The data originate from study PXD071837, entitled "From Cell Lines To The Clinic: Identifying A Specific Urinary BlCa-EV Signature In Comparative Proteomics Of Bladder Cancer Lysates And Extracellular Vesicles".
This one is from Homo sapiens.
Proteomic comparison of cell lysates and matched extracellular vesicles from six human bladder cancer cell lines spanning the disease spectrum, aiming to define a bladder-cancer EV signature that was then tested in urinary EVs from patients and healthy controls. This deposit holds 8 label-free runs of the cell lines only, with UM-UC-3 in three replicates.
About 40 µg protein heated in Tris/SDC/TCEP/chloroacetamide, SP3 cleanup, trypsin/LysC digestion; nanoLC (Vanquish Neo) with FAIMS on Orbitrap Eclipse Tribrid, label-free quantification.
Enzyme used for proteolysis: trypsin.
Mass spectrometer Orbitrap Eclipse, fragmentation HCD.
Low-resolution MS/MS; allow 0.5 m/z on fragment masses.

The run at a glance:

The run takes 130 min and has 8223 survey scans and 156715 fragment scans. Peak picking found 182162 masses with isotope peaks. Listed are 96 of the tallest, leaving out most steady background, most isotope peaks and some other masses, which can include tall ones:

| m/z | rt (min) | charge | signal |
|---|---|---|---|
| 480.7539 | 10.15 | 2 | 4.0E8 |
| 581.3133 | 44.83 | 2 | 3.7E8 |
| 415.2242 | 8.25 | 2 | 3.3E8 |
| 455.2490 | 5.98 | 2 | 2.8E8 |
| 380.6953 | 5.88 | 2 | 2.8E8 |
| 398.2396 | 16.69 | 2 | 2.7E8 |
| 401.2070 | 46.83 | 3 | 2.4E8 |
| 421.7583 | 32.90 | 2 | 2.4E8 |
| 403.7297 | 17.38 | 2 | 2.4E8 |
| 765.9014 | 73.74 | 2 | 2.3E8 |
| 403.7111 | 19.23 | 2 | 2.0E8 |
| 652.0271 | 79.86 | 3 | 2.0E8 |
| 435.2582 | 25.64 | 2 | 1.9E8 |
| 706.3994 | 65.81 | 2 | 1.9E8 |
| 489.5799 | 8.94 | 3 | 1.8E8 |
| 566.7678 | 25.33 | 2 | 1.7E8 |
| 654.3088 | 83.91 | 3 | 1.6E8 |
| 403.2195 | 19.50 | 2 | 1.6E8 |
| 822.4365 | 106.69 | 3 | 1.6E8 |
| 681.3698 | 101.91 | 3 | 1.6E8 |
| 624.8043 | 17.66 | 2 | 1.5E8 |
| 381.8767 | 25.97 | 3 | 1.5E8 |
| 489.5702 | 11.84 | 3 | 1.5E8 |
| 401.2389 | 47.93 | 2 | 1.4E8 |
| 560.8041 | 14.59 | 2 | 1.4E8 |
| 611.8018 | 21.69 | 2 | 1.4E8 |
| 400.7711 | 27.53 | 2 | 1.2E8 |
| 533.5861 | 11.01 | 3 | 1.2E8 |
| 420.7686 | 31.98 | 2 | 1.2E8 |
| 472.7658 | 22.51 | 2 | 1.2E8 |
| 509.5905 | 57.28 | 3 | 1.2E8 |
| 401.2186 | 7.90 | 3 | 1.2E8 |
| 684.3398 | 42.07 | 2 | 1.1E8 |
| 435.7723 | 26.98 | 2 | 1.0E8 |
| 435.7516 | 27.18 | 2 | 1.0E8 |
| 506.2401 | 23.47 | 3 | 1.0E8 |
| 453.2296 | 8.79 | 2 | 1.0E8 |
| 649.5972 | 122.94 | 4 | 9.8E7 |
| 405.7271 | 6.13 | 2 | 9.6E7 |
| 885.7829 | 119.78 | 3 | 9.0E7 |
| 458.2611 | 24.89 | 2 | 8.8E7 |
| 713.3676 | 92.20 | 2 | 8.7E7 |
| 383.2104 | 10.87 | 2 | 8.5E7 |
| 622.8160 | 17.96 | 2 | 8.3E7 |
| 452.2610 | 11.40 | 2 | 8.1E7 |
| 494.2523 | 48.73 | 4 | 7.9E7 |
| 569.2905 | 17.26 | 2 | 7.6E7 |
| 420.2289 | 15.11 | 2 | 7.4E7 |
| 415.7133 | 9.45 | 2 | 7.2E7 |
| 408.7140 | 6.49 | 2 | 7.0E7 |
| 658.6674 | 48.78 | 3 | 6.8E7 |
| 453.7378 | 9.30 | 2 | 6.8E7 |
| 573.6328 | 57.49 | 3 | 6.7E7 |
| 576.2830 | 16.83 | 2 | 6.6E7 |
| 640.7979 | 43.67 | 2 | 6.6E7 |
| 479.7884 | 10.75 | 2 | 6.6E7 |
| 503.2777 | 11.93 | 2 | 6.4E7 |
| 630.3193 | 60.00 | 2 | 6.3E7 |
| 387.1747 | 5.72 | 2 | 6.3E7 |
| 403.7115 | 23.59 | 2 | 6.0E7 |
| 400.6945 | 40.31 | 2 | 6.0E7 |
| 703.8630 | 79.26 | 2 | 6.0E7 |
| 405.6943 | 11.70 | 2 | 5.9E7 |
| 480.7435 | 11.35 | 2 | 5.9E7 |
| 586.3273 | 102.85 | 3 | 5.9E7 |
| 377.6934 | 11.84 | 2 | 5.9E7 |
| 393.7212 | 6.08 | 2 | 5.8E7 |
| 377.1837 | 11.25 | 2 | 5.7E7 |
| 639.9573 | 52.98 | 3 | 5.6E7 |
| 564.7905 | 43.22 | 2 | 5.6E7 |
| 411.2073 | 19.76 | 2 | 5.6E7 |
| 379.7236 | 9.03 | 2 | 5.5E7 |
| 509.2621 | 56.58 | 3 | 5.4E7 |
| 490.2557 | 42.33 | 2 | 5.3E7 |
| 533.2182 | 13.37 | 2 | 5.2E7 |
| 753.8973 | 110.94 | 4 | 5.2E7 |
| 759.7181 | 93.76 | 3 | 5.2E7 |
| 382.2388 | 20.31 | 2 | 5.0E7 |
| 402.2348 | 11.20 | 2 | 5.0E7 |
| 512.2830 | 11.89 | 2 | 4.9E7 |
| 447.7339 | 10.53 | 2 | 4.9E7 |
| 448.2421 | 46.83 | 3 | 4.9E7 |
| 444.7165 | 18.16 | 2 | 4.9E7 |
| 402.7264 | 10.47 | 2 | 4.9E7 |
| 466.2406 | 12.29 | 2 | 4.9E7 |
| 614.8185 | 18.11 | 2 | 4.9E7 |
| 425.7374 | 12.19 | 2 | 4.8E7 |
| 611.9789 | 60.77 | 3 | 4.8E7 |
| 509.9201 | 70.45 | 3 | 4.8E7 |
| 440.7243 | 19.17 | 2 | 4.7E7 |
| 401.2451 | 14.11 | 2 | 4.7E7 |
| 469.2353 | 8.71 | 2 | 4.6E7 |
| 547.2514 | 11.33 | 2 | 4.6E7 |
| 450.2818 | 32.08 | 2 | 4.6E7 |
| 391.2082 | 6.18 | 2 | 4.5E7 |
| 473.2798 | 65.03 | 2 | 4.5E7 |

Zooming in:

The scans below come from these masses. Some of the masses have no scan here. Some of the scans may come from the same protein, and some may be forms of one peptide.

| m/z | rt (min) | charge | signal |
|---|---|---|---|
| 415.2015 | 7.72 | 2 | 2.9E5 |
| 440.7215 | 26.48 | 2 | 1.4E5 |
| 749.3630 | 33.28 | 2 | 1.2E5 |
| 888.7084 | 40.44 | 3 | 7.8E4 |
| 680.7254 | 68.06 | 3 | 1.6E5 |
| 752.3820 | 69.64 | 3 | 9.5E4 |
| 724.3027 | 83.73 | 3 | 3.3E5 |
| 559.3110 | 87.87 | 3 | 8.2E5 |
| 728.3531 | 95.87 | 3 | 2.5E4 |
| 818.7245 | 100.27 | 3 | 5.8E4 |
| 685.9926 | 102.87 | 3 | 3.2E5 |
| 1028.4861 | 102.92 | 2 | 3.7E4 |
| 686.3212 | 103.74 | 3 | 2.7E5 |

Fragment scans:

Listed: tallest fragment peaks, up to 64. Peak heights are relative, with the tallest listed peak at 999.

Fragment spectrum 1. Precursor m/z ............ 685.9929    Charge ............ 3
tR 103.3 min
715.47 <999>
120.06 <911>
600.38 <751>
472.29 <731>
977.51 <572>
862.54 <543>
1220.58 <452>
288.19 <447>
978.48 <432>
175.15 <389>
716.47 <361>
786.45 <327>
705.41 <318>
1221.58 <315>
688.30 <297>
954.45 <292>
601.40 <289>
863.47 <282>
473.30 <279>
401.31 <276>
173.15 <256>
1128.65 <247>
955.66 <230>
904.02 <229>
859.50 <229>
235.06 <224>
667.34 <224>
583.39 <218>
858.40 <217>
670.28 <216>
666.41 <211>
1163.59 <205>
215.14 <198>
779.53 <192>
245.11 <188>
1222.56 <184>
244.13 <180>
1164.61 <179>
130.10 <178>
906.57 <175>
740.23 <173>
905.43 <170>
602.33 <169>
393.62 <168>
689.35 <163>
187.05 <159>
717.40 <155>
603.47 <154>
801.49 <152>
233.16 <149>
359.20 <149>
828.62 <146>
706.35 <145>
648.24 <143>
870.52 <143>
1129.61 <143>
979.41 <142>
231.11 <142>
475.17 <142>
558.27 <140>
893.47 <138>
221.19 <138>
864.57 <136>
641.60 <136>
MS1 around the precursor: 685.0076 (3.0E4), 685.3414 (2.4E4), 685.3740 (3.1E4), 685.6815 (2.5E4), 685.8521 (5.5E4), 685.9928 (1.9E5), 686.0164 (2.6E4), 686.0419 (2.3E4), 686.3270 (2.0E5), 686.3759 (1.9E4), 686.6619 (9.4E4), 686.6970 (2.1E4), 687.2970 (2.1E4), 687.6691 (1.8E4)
Interpreted peaks: {"175.15": "y1+", "288.19": "y2+", "401.31": "y3+", "472.29": "y4+", "600.38": "y5+", "715.47": "y6+", "862.54": "y7+", "977.51": "y8+", "1163.59": "y10+", "1220.58": "y11+", "667.34": "y12++", "475.17": "b5+", "893.47": "b9+", "828.62": "b16++", "583.39": "y5-NH3+", "558.27": "b6-H2O+", "120.06": "Imm-F", "473.30": "y4+ isotope", "601.40": "y5+ isotope", "716.47": "y6+ isotope", "863.47": "y7+ isotope", "978.48": "y8+ isotope", "1164.61": "y10+ isotope", "1221.58": "y11+ isotope"}
Assignment: STNGDTFLGGEDFDQALLR
Reliability: almost certain

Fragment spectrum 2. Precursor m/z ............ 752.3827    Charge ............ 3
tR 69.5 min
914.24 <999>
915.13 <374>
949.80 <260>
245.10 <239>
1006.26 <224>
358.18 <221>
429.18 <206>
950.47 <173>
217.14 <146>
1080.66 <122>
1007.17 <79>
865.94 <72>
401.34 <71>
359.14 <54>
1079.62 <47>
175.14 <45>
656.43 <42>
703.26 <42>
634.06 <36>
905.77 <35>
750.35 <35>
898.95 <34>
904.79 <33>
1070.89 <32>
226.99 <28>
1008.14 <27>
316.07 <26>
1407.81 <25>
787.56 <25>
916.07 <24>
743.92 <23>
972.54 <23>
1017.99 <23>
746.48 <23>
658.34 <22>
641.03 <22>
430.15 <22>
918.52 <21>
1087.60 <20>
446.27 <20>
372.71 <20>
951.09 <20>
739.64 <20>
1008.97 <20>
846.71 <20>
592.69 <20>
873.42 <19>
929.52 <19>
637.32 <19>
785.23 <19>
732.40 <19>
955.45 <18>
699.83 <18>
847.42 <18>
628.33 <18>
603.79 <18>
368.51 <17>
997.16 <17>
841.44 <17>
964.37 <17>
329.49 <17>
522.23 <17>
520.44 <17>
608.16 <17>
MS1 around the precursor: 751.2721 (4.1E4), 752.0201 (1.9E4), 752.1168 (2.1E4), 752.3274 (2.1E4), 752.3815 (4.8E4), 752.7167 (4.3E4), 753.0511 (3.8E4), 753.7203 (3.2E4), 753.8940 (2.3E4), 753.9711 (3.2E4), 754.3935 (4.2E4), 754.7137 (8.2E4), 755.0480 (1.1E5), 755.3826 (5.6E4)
Interpreted peaks: {"175.14": "y1+", "658.34": "y6+", "787.56": "y7+", "656.43": "y12++", "750.35": "y14++", "914.24": "y17++", "949.80": "y18++", "1006.26": "y19++", "1079.62": "y20++", "245.10": "b2+", "358.18": "b3+", "429.18": "b4+", "226.99": "b2-H2O+", "1080.66": "b11-H2O+", "217.14": "a2+", "746.48": "precursor-H2O+++", "359.14": "b3+ isotope", "430.15": "b4+ isotope"}
Assignment: PFLAPETTSPGDRVETPVGER
Reliability: almost certain

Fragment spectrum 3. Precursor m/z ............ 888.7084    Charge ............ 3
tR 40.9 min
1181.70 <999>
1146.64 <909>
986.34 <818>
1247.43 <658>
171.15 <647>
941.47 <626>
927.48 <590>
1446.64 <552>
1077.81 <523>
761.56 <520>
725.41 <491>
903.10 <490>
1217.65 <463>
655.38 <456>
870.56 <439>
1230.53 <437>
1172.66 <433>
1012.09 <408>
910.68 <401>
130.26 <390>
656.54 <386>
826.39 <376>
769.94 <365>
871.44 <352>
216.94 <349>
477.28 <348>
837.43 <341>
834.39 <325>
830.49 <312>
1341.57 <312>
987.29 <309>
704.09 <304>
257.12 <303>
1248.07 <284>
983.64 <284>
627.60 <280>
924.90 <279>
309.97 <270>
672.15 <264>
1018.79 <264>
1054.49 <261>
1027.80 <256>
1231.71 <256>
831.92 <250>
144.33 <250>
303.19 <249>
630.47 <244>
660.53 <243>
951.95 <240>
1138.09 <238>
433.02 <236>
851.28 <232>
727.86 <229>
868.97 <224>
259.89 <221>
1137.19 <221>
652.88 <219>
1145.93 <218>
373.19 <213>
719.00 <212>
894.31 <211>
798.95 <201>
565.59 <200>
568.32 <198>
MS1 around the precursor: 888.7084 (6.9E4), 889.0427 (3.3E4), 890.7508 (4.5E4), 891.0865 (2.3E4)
Interpreted peaks: {"655.38": "y5+", "871.44": "y7+", "986.34": "y8+", "1230.53": "y10+", "1446.64": "y12+", "1145.93": "y20++", "1181.70": "y21++", "1247.43": "y22++", "831.92": "y22+++", "171.15": "b2+", "373.19": "b4+", "1054.49": "b11+", "1217.65": "b12+", "652.88": "b13++", "1137.19": "y20-H2O++", "830.49": "b16-H2O++", "987.29": "y8+ isotope", "1231.71": "y10+ isotope"}
Assignment: GLMAGGRPEGQYSEDEDTDTDEYK selected as M+1
Reliability: almost certain

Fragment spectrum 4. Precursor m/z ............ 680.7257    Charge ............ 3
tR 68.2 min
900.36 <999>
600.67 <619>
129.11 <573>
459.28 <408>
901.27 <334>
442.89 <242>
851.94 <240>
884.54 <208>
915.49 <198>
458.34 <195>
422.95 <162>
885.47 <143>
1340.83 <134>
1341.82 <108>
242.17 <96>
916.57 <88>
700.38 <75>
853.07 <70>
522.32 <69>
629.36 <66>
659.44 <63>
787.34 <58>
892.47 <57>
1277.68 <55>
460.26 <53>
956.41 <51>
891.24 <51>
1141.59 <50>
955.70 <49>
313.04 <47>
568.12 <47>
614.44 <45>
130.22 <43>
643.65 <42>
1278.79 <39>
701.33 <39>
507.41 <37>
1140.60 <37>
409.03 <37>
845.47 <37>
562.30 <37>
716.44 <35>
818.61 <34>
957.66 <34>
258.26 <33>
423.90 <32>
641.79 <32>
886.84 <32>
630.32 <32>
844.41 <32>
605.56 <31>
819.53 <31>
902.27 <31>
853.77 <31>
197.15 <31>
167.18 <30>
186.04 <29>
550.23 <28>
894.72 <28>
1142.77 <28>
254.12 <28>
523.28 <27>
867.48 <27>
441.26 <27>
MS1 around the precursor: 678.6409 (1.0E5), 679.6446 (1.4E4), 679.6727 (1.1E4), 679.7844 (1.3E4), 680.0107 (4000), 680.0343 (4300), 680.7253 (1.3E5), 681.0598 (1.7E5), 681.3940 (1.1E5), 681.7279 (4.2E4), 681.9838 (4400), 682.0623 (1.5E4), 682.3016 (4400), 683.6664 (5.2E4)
Interpreted peaks: {"459.28": "y4+", "629.36": "y6+", "700.38": "y7+", "787.34": "y8+", "884.54": "y9+", "442.89": "y9++", "1140.60": "y12+", "1277.68": "y13+", "851.94": "y17++", "900.36": "y18++", "600.67": "y18+++", "242.17": "b2+", "1340.83": "b13+", "129.11": "y1-H2O+", "441.26": "y4-H2O+", "867.48": "y9-NH3+", "458.34": "y14-H2O+++", "460.26": "y4+ isotope", "701.33": "y7+ isotope", "885.47": "y9+ isotope", "1278.79": "y13+ isotope", "1341.82": "b13+ isotope"}
Assignment: LKPPTLIHGQAPSAGLPSQK
Reliability: almost certain

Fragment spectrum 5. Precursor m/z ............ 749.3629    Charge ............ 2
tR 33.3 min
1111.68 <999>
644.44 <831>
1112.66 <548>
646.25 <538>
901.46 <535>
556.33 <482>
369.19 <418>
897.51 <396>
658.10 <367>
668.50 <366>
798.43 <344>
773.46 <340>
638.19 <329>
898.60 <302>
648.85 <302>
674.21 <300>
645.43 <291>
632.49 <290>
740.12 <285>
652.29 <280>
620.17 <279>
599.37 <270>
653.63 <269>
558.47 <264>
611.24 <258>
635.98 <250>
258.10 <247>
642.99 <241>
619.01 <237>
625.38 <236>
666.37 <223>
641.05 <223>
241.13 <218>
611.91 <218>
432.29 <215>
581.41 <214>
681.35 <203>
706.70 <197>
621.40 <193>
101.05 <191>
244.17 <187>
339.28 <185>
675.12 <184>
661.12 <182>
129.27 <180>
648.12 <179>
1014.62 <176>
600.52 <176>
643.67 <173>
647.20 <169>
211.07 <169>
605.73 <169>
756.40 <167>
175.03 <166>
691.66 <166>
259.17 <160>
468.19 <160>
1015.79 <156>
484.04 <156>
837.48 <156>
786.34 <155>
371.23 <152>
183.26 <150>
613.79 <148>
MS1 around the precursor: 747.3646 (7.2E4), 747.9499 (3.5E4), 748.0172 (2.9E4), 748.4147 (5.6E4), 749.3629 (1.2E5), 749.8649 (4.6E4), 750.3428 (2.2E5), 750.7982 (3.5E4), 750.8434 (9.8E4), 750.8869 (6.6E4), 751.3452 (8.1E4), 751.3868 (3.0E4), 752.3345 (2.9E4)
Interpreted peaks: {"175.03": "y1+", "432.29": "y4+", "644.44": "y6+", "773.46": "y7+", "901.46": "y8+", "1014.62": "y9+", "1111.68": "y10+", "556.33": "y10++", "484.04": "b4+", "756.40": "y7-NH3+", "241.13": "b2-H2O+", "369.19": "b3-H2O+", "837.48": "b7-NH3+", "645.43": "y6+ isotope", "1112.66": "y10+ isotope"}
Assignment: EEQPLQEPDSGLR
Reliability: almost certain

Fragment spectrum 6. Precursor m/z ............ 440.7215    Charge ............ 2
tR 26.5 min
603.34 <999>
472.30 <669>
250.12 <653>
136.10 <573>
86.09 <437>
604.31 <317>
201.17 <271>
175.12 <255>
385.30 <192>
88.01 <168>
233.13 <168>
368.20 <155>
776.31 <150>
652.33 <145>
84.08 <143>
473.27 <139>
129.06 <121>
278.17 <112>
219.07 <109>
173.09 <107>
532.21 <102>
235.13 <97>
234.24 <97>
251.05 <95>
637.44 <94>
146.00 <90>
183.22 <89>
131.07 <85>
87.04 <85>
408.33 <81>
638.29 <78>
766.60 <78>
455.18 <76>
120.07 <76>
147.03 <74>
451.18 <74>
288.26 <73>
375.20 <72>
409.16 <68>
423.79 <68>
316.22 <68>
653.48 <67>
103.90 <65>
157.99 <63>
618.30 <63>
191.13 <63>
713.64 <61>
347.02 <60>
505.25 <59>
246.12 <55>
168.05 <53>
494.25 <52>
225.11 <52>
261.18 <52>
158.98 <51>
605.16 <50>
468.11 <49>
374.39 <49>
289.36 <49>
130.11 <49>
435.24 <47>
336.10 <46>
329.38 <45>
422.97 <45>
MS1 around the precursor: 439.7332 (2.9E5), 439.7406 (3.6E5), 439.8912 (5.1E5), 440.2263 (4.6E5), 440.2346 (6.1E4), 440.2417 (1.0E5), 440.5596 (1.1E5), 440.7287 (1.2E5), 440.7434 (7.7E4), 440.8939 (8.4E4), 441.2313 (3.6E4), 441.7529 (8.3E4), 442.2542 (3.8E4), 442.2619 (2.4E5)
Interpreted peaks: {"175.12": "y1+", "288.26": "y2+", "385.30": "y3+", "472.30": "y4+", "603.34": "y5+", "278.17": "b2+", "409.16": "b3+", "368.20": "y3-NH3+", "455.18": "y4-NH3+", "261.18": "b2-NH3+", "250.12": "a2+", "86.09": "Imm-L/I", "136.10": "Imm-Y", "473.27": "y4+ isotope", "604.31": "y5+ isotope"}
Assignment: NYMSPLR
Reliability: almost certain

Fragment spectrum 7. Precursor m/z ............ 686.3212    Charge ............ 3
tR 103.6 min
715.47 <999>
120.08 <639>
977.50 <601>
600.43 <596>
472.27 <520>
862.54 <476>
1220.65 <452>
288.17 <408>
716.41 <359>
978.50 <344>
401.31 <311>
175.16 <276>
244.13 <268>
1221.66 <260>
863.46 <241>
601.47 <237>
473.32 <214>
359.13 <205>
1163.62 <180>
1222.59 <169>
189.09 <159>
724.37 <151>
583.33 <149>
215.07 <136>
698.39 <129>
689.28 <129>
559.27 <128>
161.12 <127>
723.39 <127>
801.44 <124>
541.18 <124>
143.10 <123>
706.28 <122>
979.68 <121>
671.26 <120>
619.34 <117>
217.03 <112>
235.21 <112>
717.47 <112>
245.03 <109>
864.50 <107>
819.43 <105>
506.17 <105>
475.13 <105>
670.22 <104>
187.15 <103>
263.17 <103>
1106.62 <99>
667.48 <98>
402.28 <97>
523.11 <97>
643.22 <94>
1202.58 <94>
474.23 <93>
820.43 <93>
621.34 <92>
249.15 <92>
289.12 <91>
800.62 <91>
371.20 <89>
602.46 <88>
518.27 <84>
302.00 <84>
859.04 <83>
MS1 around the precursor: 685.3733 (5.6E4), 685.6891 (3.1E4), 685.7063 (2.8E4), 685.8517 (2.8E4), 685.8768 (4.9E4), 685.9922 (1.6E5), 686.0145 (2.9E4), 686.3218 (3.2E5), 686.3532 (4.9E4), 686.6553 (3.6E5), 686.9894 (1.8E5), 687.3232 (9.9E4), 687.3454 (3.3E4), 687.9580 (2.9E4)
Compared with scan 1, the neutral mass is about 0.98 Da heavier. The peaks in common include scan 1's y4+, y5+, y6+, y7+, y8+, y10+, y11+ and y12++.
Interpreted peaks: {"175.16": "y1+", "288.17": "y2+", "401.31": "y3+", "472.27": "y4+", "600.43": "y5+", "715.47": "y6+", "862.54": "y7+", "977.50": "y8+", "1106.62": "y9+", "1163.62": "y10+", "1220.65": "y11+", "667.48": "y12++", "189.09": "b2+", "724.37": "b7+", "698.39": "y6-NH3+", "1202.58": "y11-H2O+", "559.27": "b6-H2O+", "706.28": "b7-H2O+", "819.43": "b8-H2O+", "161.12": "a2+", "120.08": "Imm-F", "402.28": "y3+ isotope", "473.32": "y4+ isotope", "601.47": "y5+ isotope", "716.41": "y6+ isotope", "863.46": "y7+ isotope", "978.50": "y8+ isotope", "1221.66": "y11+ isotope"}
Assignment: STN[+0.9840]GDTFLGGEDFDQALLR
Reliability: almost certain

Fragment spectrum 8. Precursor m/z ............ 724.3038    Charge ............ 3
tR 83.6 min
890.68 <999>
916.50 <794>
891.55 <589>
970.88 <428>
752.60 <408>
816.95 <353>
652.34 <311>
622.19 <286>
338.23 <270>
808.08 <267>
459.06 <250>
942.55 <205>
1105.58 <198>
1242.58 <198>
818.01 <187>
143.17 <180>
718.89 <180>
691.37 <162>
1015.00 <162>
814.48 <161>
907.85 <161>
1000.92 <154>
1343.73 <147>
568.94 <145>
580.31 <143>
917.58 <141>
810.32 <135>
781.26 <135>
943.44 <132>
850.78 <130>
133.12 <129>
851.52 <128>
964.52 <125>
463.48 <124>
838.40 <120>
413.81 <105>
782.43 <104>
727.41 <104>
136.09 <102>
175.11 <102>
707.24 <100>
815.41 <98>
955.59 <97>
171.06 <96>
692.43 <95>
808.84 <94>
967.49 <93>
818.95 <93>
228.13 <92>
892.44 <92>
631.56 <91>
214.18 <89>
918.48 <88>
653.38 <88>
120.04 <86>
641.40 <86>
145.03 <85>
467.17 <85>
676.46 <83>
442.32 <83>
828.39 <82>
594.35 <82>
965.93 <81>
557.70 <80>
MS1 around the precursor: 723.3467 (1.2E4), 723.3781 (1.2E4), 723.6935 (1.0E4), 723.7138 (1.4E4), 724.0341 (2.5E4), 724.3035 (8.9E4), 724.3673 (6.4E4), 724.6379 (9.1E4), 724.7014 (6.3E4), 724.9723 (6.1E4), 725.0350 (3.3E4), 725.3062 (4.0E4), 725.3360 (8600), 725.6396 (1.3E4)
Interpreted peaks: {"175.11": "y1+", "338.23": "y2+", "467.17": "y3+", "580.31": "y4+", "727.41": "y5+", "814.48": "y6+", "942.55": "y7+", "1105.58": "y8+", "1242.58": "y9+", "1343.73": "y10+", "752.60": "y11++", "816.95": "y12++", "890.68": "y13++", "970.88": "y14++", "145.03": "b2+", "828.39": "b7+", "808.08": "y12-H2O++", "214.18": "b3-H2O+", "810.32": "b7-H2O+", "120.04": "Imm-F", "136.09": "Imm-Y", "815.41": "y6+ isotope", "943.44": "y7+ isotope"}
Assignment: GSSC[+57.0215]FEC[+57.0215]THYQSFLEYR
Reliability: almost certain

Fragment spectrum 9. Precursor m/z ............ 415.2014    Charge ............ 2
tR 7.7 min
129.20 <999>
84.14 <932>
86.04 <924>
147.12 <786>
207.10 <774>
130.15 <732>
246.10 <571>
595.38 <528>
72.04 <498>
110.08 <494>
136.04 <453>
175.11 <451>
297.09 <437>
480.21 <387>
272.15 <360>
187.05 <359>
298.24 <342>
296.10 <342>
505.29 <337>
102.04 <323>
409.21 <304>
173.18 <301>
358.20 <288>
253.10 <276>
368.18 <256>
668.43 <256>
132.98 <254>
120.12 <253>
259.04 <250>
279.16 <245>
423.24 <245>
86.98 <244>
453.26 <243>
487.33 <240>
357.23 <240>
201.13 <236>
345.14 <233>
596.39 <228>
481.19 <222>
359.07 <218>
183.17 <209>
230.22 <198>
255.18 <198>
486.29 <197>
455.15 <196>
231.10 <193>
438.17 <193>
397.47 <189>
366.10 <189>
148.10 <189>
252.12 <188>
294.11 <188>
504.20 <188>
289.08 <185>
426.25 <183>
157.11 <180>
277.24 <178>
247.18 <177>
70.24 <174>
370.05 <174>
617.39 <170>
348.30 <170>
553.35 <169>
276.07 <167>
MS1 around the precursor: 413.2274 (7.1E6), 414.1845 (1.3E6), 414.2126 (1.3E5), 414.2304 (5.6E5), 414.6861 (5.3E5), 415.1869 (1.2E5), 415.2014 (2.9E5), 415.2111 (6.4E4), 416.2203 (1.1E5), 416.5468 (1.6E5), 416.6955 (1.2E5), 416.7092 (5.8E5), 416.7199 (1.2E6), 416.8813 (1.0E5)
Interpreted peaks: {"175.11": "y1+", "272.15": "y2+", "409.21": "y3+", "480.21": "y4+", "595.38": "y5+", "157.11": "y1-H2O+", "255.18": "y2-NH3+", "207.10": "a2+", "110.08": "Imm-H", "120.12": "Imm-F", "596.39": "y5+ isotope"}
Assignment: SFDAHPR
Reliability: highly likely

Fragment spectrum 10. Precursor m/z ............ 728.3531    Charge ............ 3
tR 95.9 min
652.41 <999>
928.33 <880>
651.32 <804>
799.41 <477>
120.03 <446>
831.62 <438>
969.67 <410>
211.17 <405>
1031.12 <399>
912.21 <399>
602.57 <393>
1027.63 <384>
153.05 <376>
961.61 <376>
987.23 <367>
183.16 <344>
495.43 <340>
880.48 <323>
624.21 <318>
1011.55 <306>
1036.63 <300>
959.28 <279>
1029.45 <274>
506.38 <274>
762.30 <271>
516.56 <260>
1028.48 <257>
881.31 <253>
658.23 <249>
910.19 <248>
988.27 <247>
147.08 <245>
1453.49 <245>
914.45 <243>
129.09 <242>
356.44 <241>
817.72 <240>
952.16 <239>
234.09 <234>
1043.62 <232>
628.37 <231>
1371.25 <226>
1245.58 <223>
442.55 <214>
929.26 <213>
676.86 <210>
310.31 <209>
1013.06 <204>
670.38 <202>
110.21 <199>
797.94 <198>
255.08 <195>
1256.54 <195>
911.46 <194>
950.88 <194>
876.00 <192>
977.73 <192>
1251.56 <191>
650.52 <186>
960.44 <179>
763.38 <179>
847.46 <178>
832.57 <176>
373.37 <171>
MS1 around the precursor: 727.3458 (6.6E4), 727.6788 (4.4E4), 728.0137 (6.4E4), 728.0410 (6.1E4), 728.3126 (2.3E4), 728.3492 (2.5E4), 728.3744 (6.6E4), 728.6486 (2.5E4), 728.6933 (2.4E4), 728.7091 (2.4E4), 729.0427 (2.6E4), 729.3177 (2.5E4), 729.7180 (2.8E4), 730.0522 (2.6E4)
Interpreted peaks: {"147.08": "y1+", "799.41": "y16++", "847.46": "y17++", "912.21": "y18++", "969.67": "y19++", "129.09": "y1-H2O+", "876.00": "b17-H2O++", "110.21": "Imm-H"}
Assignment: DEDEPPGHLQGEPPAQAPVAK selected as M+1
Reliability: about even

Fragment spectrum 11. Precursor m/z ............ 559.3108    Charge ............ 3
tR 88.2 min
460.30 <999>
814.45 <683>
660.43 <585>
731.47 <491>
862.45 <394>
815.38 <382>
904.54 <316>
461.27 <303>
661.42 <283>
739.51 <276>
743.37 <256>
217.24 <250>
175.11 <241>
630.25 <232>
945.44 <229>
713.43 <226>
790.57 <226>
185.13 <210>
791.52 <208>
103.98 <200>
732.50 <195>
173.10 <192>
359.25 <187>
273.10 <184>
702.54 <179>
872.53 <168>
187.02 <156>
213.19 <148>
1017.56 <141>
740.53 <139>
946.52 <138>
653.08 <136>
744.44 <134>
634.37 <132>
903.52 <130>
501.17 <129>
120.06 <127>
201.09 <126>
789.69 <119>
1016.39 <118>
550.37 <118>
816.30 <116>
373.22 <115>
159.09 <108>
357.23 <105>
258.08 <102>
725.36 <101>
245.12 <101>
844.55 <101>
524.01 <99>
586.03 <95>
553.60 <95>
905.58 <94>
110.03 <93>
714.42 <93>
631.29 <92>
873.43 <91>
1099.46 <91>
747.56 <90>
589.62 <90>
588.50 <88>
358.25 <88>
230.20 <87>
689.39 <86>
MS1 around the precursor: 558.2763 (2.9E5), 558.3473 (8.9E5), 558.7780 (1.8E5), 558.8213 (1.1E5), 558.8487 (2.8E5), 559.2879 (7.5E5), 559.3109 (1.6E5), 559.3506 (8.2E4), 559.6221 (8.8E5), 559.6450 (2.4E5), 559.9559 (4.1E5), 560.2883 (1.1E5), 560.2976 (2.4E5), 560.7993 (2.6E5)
Interpreted peaks: {"945.44": "y7+", "524.01": "y8++", "173.10": "b2+", "359.25": "b4+", "630.25": "b7+", "731.47": "b8+", "844.55": "b9+", "814.45": "y6-H2O+", "553.60": "precursor-H2O+++", "631.29": "b7+ isotope", "732.50": "b8+ isotope", "815.38": "y6-H2O+ isotope", "946.52": "y7+ isotope"}
Assignment: ATEGATVTLQC[+57.0215]KLRK
Reliability: more likely than not

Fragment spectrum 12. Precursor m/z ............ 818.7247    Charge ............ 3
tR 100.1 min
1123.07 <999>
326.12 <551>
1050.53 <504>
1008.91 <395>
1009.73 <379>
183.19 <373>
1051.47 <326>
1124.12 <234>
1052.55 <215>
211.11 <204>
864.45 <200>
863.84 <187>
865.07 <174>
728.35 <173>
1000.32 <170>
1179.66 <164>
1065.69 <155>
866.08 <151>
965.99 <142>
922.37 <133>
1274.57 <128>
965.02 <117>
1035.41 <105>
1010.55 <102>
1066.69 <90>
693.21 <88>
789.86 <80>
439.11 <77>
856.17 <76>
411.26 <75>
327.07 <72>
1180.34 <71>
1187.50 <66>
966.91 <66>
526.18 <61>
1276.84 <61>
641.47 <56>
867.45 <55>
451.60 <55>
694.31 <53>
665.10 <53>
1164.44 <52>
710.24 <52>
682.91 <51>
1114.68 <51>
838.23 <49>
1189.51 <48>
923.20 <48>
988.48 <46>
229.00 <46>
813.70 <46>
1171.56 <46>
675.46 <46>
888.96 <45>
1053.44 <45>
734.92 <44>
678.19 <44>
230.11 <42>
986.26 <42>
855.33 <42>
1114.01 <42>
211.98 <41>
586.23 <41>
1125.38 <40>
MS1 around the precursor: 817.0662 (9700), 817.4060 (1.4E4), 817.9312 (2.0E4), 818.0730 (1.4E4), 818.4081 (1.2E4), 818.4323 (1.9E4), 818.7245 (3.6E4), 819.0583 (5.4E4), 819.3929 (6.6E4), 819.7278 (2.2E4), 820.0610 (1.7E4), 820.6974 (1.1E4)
Interpreted peaks: {"678.19": "y5+", "1050.53": "y9+", "1187.50": "y10+", "1274.57": "y11+", "863.84": "y15++", "965.02": "y17++", "1008.91": "y18++", "211.11": "b2+", "326.12": "b3+", "439.11": "b4+", "728.35": "b7+", "888.96": "b17++", "1035.41": "b10-NH3+", "183.19": "a2+", "411.26": "a4+", "1051.47": "y9+ isotope"}
Assignment: PLDISSDPLNQSHPSGMLC[+57.0215]VMR
Reliability: almost certain

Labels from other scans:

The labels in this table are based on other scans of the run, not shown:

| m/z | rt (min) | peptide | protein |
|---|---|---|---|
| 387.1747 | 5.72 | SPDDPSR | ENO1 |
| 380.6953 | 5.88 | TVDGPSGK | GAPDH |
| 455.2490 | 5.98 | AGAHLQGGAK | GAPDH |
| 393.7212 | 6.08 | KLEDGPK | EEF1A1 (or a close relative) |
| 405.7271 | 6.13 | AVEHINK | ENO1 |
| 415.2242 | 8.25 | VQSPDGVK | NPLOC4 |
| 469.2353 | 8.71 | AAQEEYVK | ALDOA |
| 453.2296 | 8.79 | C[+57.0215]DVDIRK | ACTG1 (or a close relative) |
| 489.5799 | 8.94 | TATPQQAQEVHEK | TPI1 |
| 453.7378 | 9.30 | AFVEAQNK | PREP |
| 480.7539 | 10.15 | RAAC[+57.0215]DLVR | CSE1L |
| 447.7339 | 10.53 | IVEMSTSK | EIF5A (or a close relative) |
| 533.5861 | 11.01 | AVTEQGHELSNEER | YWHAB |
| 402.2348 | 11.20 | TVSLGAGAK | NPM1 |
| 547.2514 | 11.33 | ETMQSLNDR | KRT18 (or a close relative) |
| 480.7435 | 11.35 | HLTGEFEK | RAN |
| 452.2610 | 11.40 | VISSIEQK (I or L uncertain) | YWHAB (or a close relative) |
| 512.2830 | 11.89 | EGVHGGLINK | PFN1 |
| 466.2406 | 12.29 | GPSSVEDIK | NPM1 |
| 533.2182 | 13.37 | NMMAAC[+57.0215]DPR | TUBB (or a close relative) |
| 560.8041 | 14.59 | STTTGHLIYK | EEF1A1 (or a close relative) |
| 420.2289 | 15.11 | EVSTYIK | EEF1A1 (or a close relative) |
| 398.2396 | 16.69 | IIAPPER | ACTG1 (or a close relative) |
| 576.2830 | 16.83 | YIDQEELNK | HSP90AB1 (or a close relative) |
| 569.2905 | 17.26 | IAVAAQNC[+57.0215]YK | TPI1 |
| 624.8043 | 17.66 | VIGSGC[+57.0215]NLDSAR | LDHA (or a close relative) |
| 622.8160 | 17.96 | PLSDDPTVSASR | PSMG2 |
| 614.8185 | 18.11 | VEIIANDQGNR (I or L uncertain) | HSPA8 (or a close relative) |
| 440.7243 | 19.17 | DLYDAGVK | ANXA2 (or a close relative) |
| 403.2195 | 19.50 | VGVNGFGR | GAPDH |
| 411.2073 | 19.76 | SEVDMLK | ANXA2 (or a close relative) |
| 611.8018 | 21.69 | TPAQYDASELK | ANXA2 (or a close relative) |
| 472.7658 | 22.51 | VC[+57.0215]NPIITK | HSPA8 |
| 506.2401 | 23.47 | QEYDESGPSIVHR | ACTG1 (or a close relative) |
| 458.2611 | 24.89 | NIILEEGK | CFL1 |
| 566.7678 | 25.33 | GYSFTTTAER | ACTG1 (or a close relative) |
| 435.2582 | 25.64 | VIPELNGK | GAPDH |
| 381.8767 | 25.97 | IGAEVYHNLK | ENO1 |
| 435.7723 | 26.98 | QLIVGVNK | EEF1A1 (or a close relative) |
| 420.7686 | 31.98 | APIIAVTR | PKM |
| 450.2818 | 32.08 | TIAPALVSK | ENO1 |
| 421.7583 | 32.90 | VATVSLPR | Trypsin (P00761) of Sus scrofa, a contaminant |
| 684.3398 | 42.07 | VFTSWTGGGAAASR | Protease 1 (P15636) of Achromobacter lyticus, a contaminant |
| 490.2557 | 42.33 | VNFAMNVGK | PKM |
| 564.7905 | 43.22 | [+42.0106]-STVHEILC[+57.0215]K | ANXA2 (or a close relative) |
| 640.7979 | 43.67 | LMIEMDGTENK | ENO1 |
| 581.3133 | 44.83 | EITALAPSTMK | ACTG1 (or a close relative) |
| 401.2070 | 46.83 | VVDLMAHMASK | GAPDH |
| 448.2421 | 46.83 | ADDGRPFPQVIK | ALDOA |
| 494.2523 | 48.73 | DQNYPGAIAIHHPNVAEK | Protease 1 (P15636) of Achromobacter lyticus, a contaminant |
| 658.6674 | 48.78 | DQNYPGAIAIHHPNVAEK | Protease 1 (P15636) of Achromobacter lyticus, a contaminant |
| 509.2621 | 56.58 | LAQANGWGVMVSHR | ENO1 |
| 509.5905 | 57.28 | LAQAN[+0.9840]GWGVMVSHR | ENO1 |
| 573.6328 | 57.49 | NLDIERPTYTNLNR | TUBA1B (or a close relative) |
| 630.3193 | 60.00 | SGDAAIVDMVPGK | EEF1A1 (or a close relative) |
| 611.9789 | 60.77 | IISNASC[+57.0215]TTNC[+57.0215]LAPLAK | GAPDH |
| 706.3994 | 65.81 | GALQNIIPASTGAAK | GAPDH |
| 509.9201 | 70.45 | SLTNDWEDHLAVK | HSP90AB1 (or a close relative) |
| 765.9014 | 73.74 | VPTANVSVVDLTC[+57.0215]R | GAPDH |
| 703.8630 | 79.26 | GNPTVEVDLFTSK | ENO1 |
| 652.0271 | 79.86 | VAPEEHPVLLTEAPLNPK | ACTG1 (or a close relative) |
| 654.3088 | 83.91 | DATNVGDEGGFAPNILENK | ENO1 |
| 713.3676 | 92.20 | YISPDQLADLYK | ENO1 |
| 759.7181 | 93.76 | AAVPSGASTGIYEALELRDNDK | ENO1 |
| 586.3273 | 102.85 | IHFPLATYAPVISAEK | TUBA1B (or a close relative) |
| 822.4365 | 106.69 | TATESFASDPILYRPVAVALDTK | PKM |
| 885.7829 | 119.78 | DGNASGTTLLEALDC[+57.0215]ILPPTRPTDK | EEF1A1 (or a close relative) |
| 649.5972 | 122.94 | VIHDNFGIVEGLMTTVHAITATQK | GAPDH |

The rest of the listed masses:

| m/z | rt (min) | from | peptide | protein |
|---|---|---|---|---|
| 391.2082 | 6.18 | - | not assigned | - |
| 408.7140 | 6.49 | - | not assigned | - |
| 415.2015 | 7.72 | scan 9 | SFDAHPR | SPAG9 (or a close relative) |
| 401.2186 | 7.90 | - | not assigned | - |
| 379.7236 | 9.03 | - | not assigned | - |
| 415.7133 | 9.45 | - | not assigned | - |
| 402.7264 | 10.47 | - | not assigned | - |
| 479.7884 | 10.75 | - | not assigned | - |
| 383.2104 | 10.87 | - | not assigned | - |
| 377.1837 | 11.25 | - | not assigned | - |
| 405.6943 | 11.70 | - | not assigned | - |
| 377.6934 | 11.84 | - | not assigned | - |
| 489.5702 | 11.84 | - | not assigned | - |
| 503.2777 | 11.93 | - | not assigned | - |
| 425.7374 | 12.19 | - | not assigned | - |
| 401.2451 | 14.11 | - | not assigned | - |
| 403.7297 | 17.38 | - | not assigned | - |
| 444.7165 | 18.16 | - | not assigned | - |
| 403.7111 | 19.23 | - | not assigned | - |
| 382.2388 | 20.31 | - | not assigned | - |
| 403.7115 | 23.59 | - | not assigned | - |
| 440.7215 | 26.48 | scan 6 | NYMSPLR | VAV2 |
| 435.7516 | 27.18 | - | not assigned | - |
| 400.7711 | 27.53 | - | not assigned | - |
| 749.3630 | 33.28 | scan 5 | EEQPLQEPDSGLR | TUSC1 |
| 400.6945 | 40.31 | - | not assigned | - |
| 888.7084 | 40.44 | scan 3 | GLMAGGRPEGQYSEDEDTDTDEYK selected as M+1 | RIC8A |
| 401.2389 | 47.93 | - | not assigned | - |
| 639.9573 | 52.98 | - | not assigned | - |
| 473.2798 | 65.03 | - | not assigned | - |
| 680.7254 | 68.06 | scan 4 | LKPPTLIHGQAPSAGLPSQK | RANBP3 |
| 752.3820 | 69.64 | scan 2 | PFLAPETTSPGDRVETPVGER | PLEKHO2 |
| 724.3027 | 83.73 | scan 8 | GSSC[+57.0215]FEC[+57.0215]THYQSFLEYR | COMT |
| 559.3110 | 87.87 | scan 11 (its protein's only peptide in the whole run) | ATEGATVTLQC[+57.0215]KLRK (uncertain) | OBSCN (or a close relative), if the peptide is right (rests on one peptide) |
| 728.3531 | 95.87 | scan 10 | DEDEPPGHLQGEPPAQAPVAK selected as M+1 (only a guess) | CC2D1B, if the peptide is right |
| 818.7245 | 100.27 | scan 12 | PLDISSDPLNQSHPSGMLC[+57.0215]VMR | AKAP11 |
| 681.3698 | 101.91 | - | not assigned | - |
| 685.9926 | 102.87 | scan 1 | STNGDTFLGGEDFDQALLR | HSPA9 |
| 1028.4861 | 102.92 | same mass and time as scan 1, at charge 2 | STNGDTFLGGEDFDQALLR | HSPA9 |
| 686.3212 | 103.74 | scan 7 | STN[+0.9840]GDTFLGGEDFDQALLR | HSPA9 |
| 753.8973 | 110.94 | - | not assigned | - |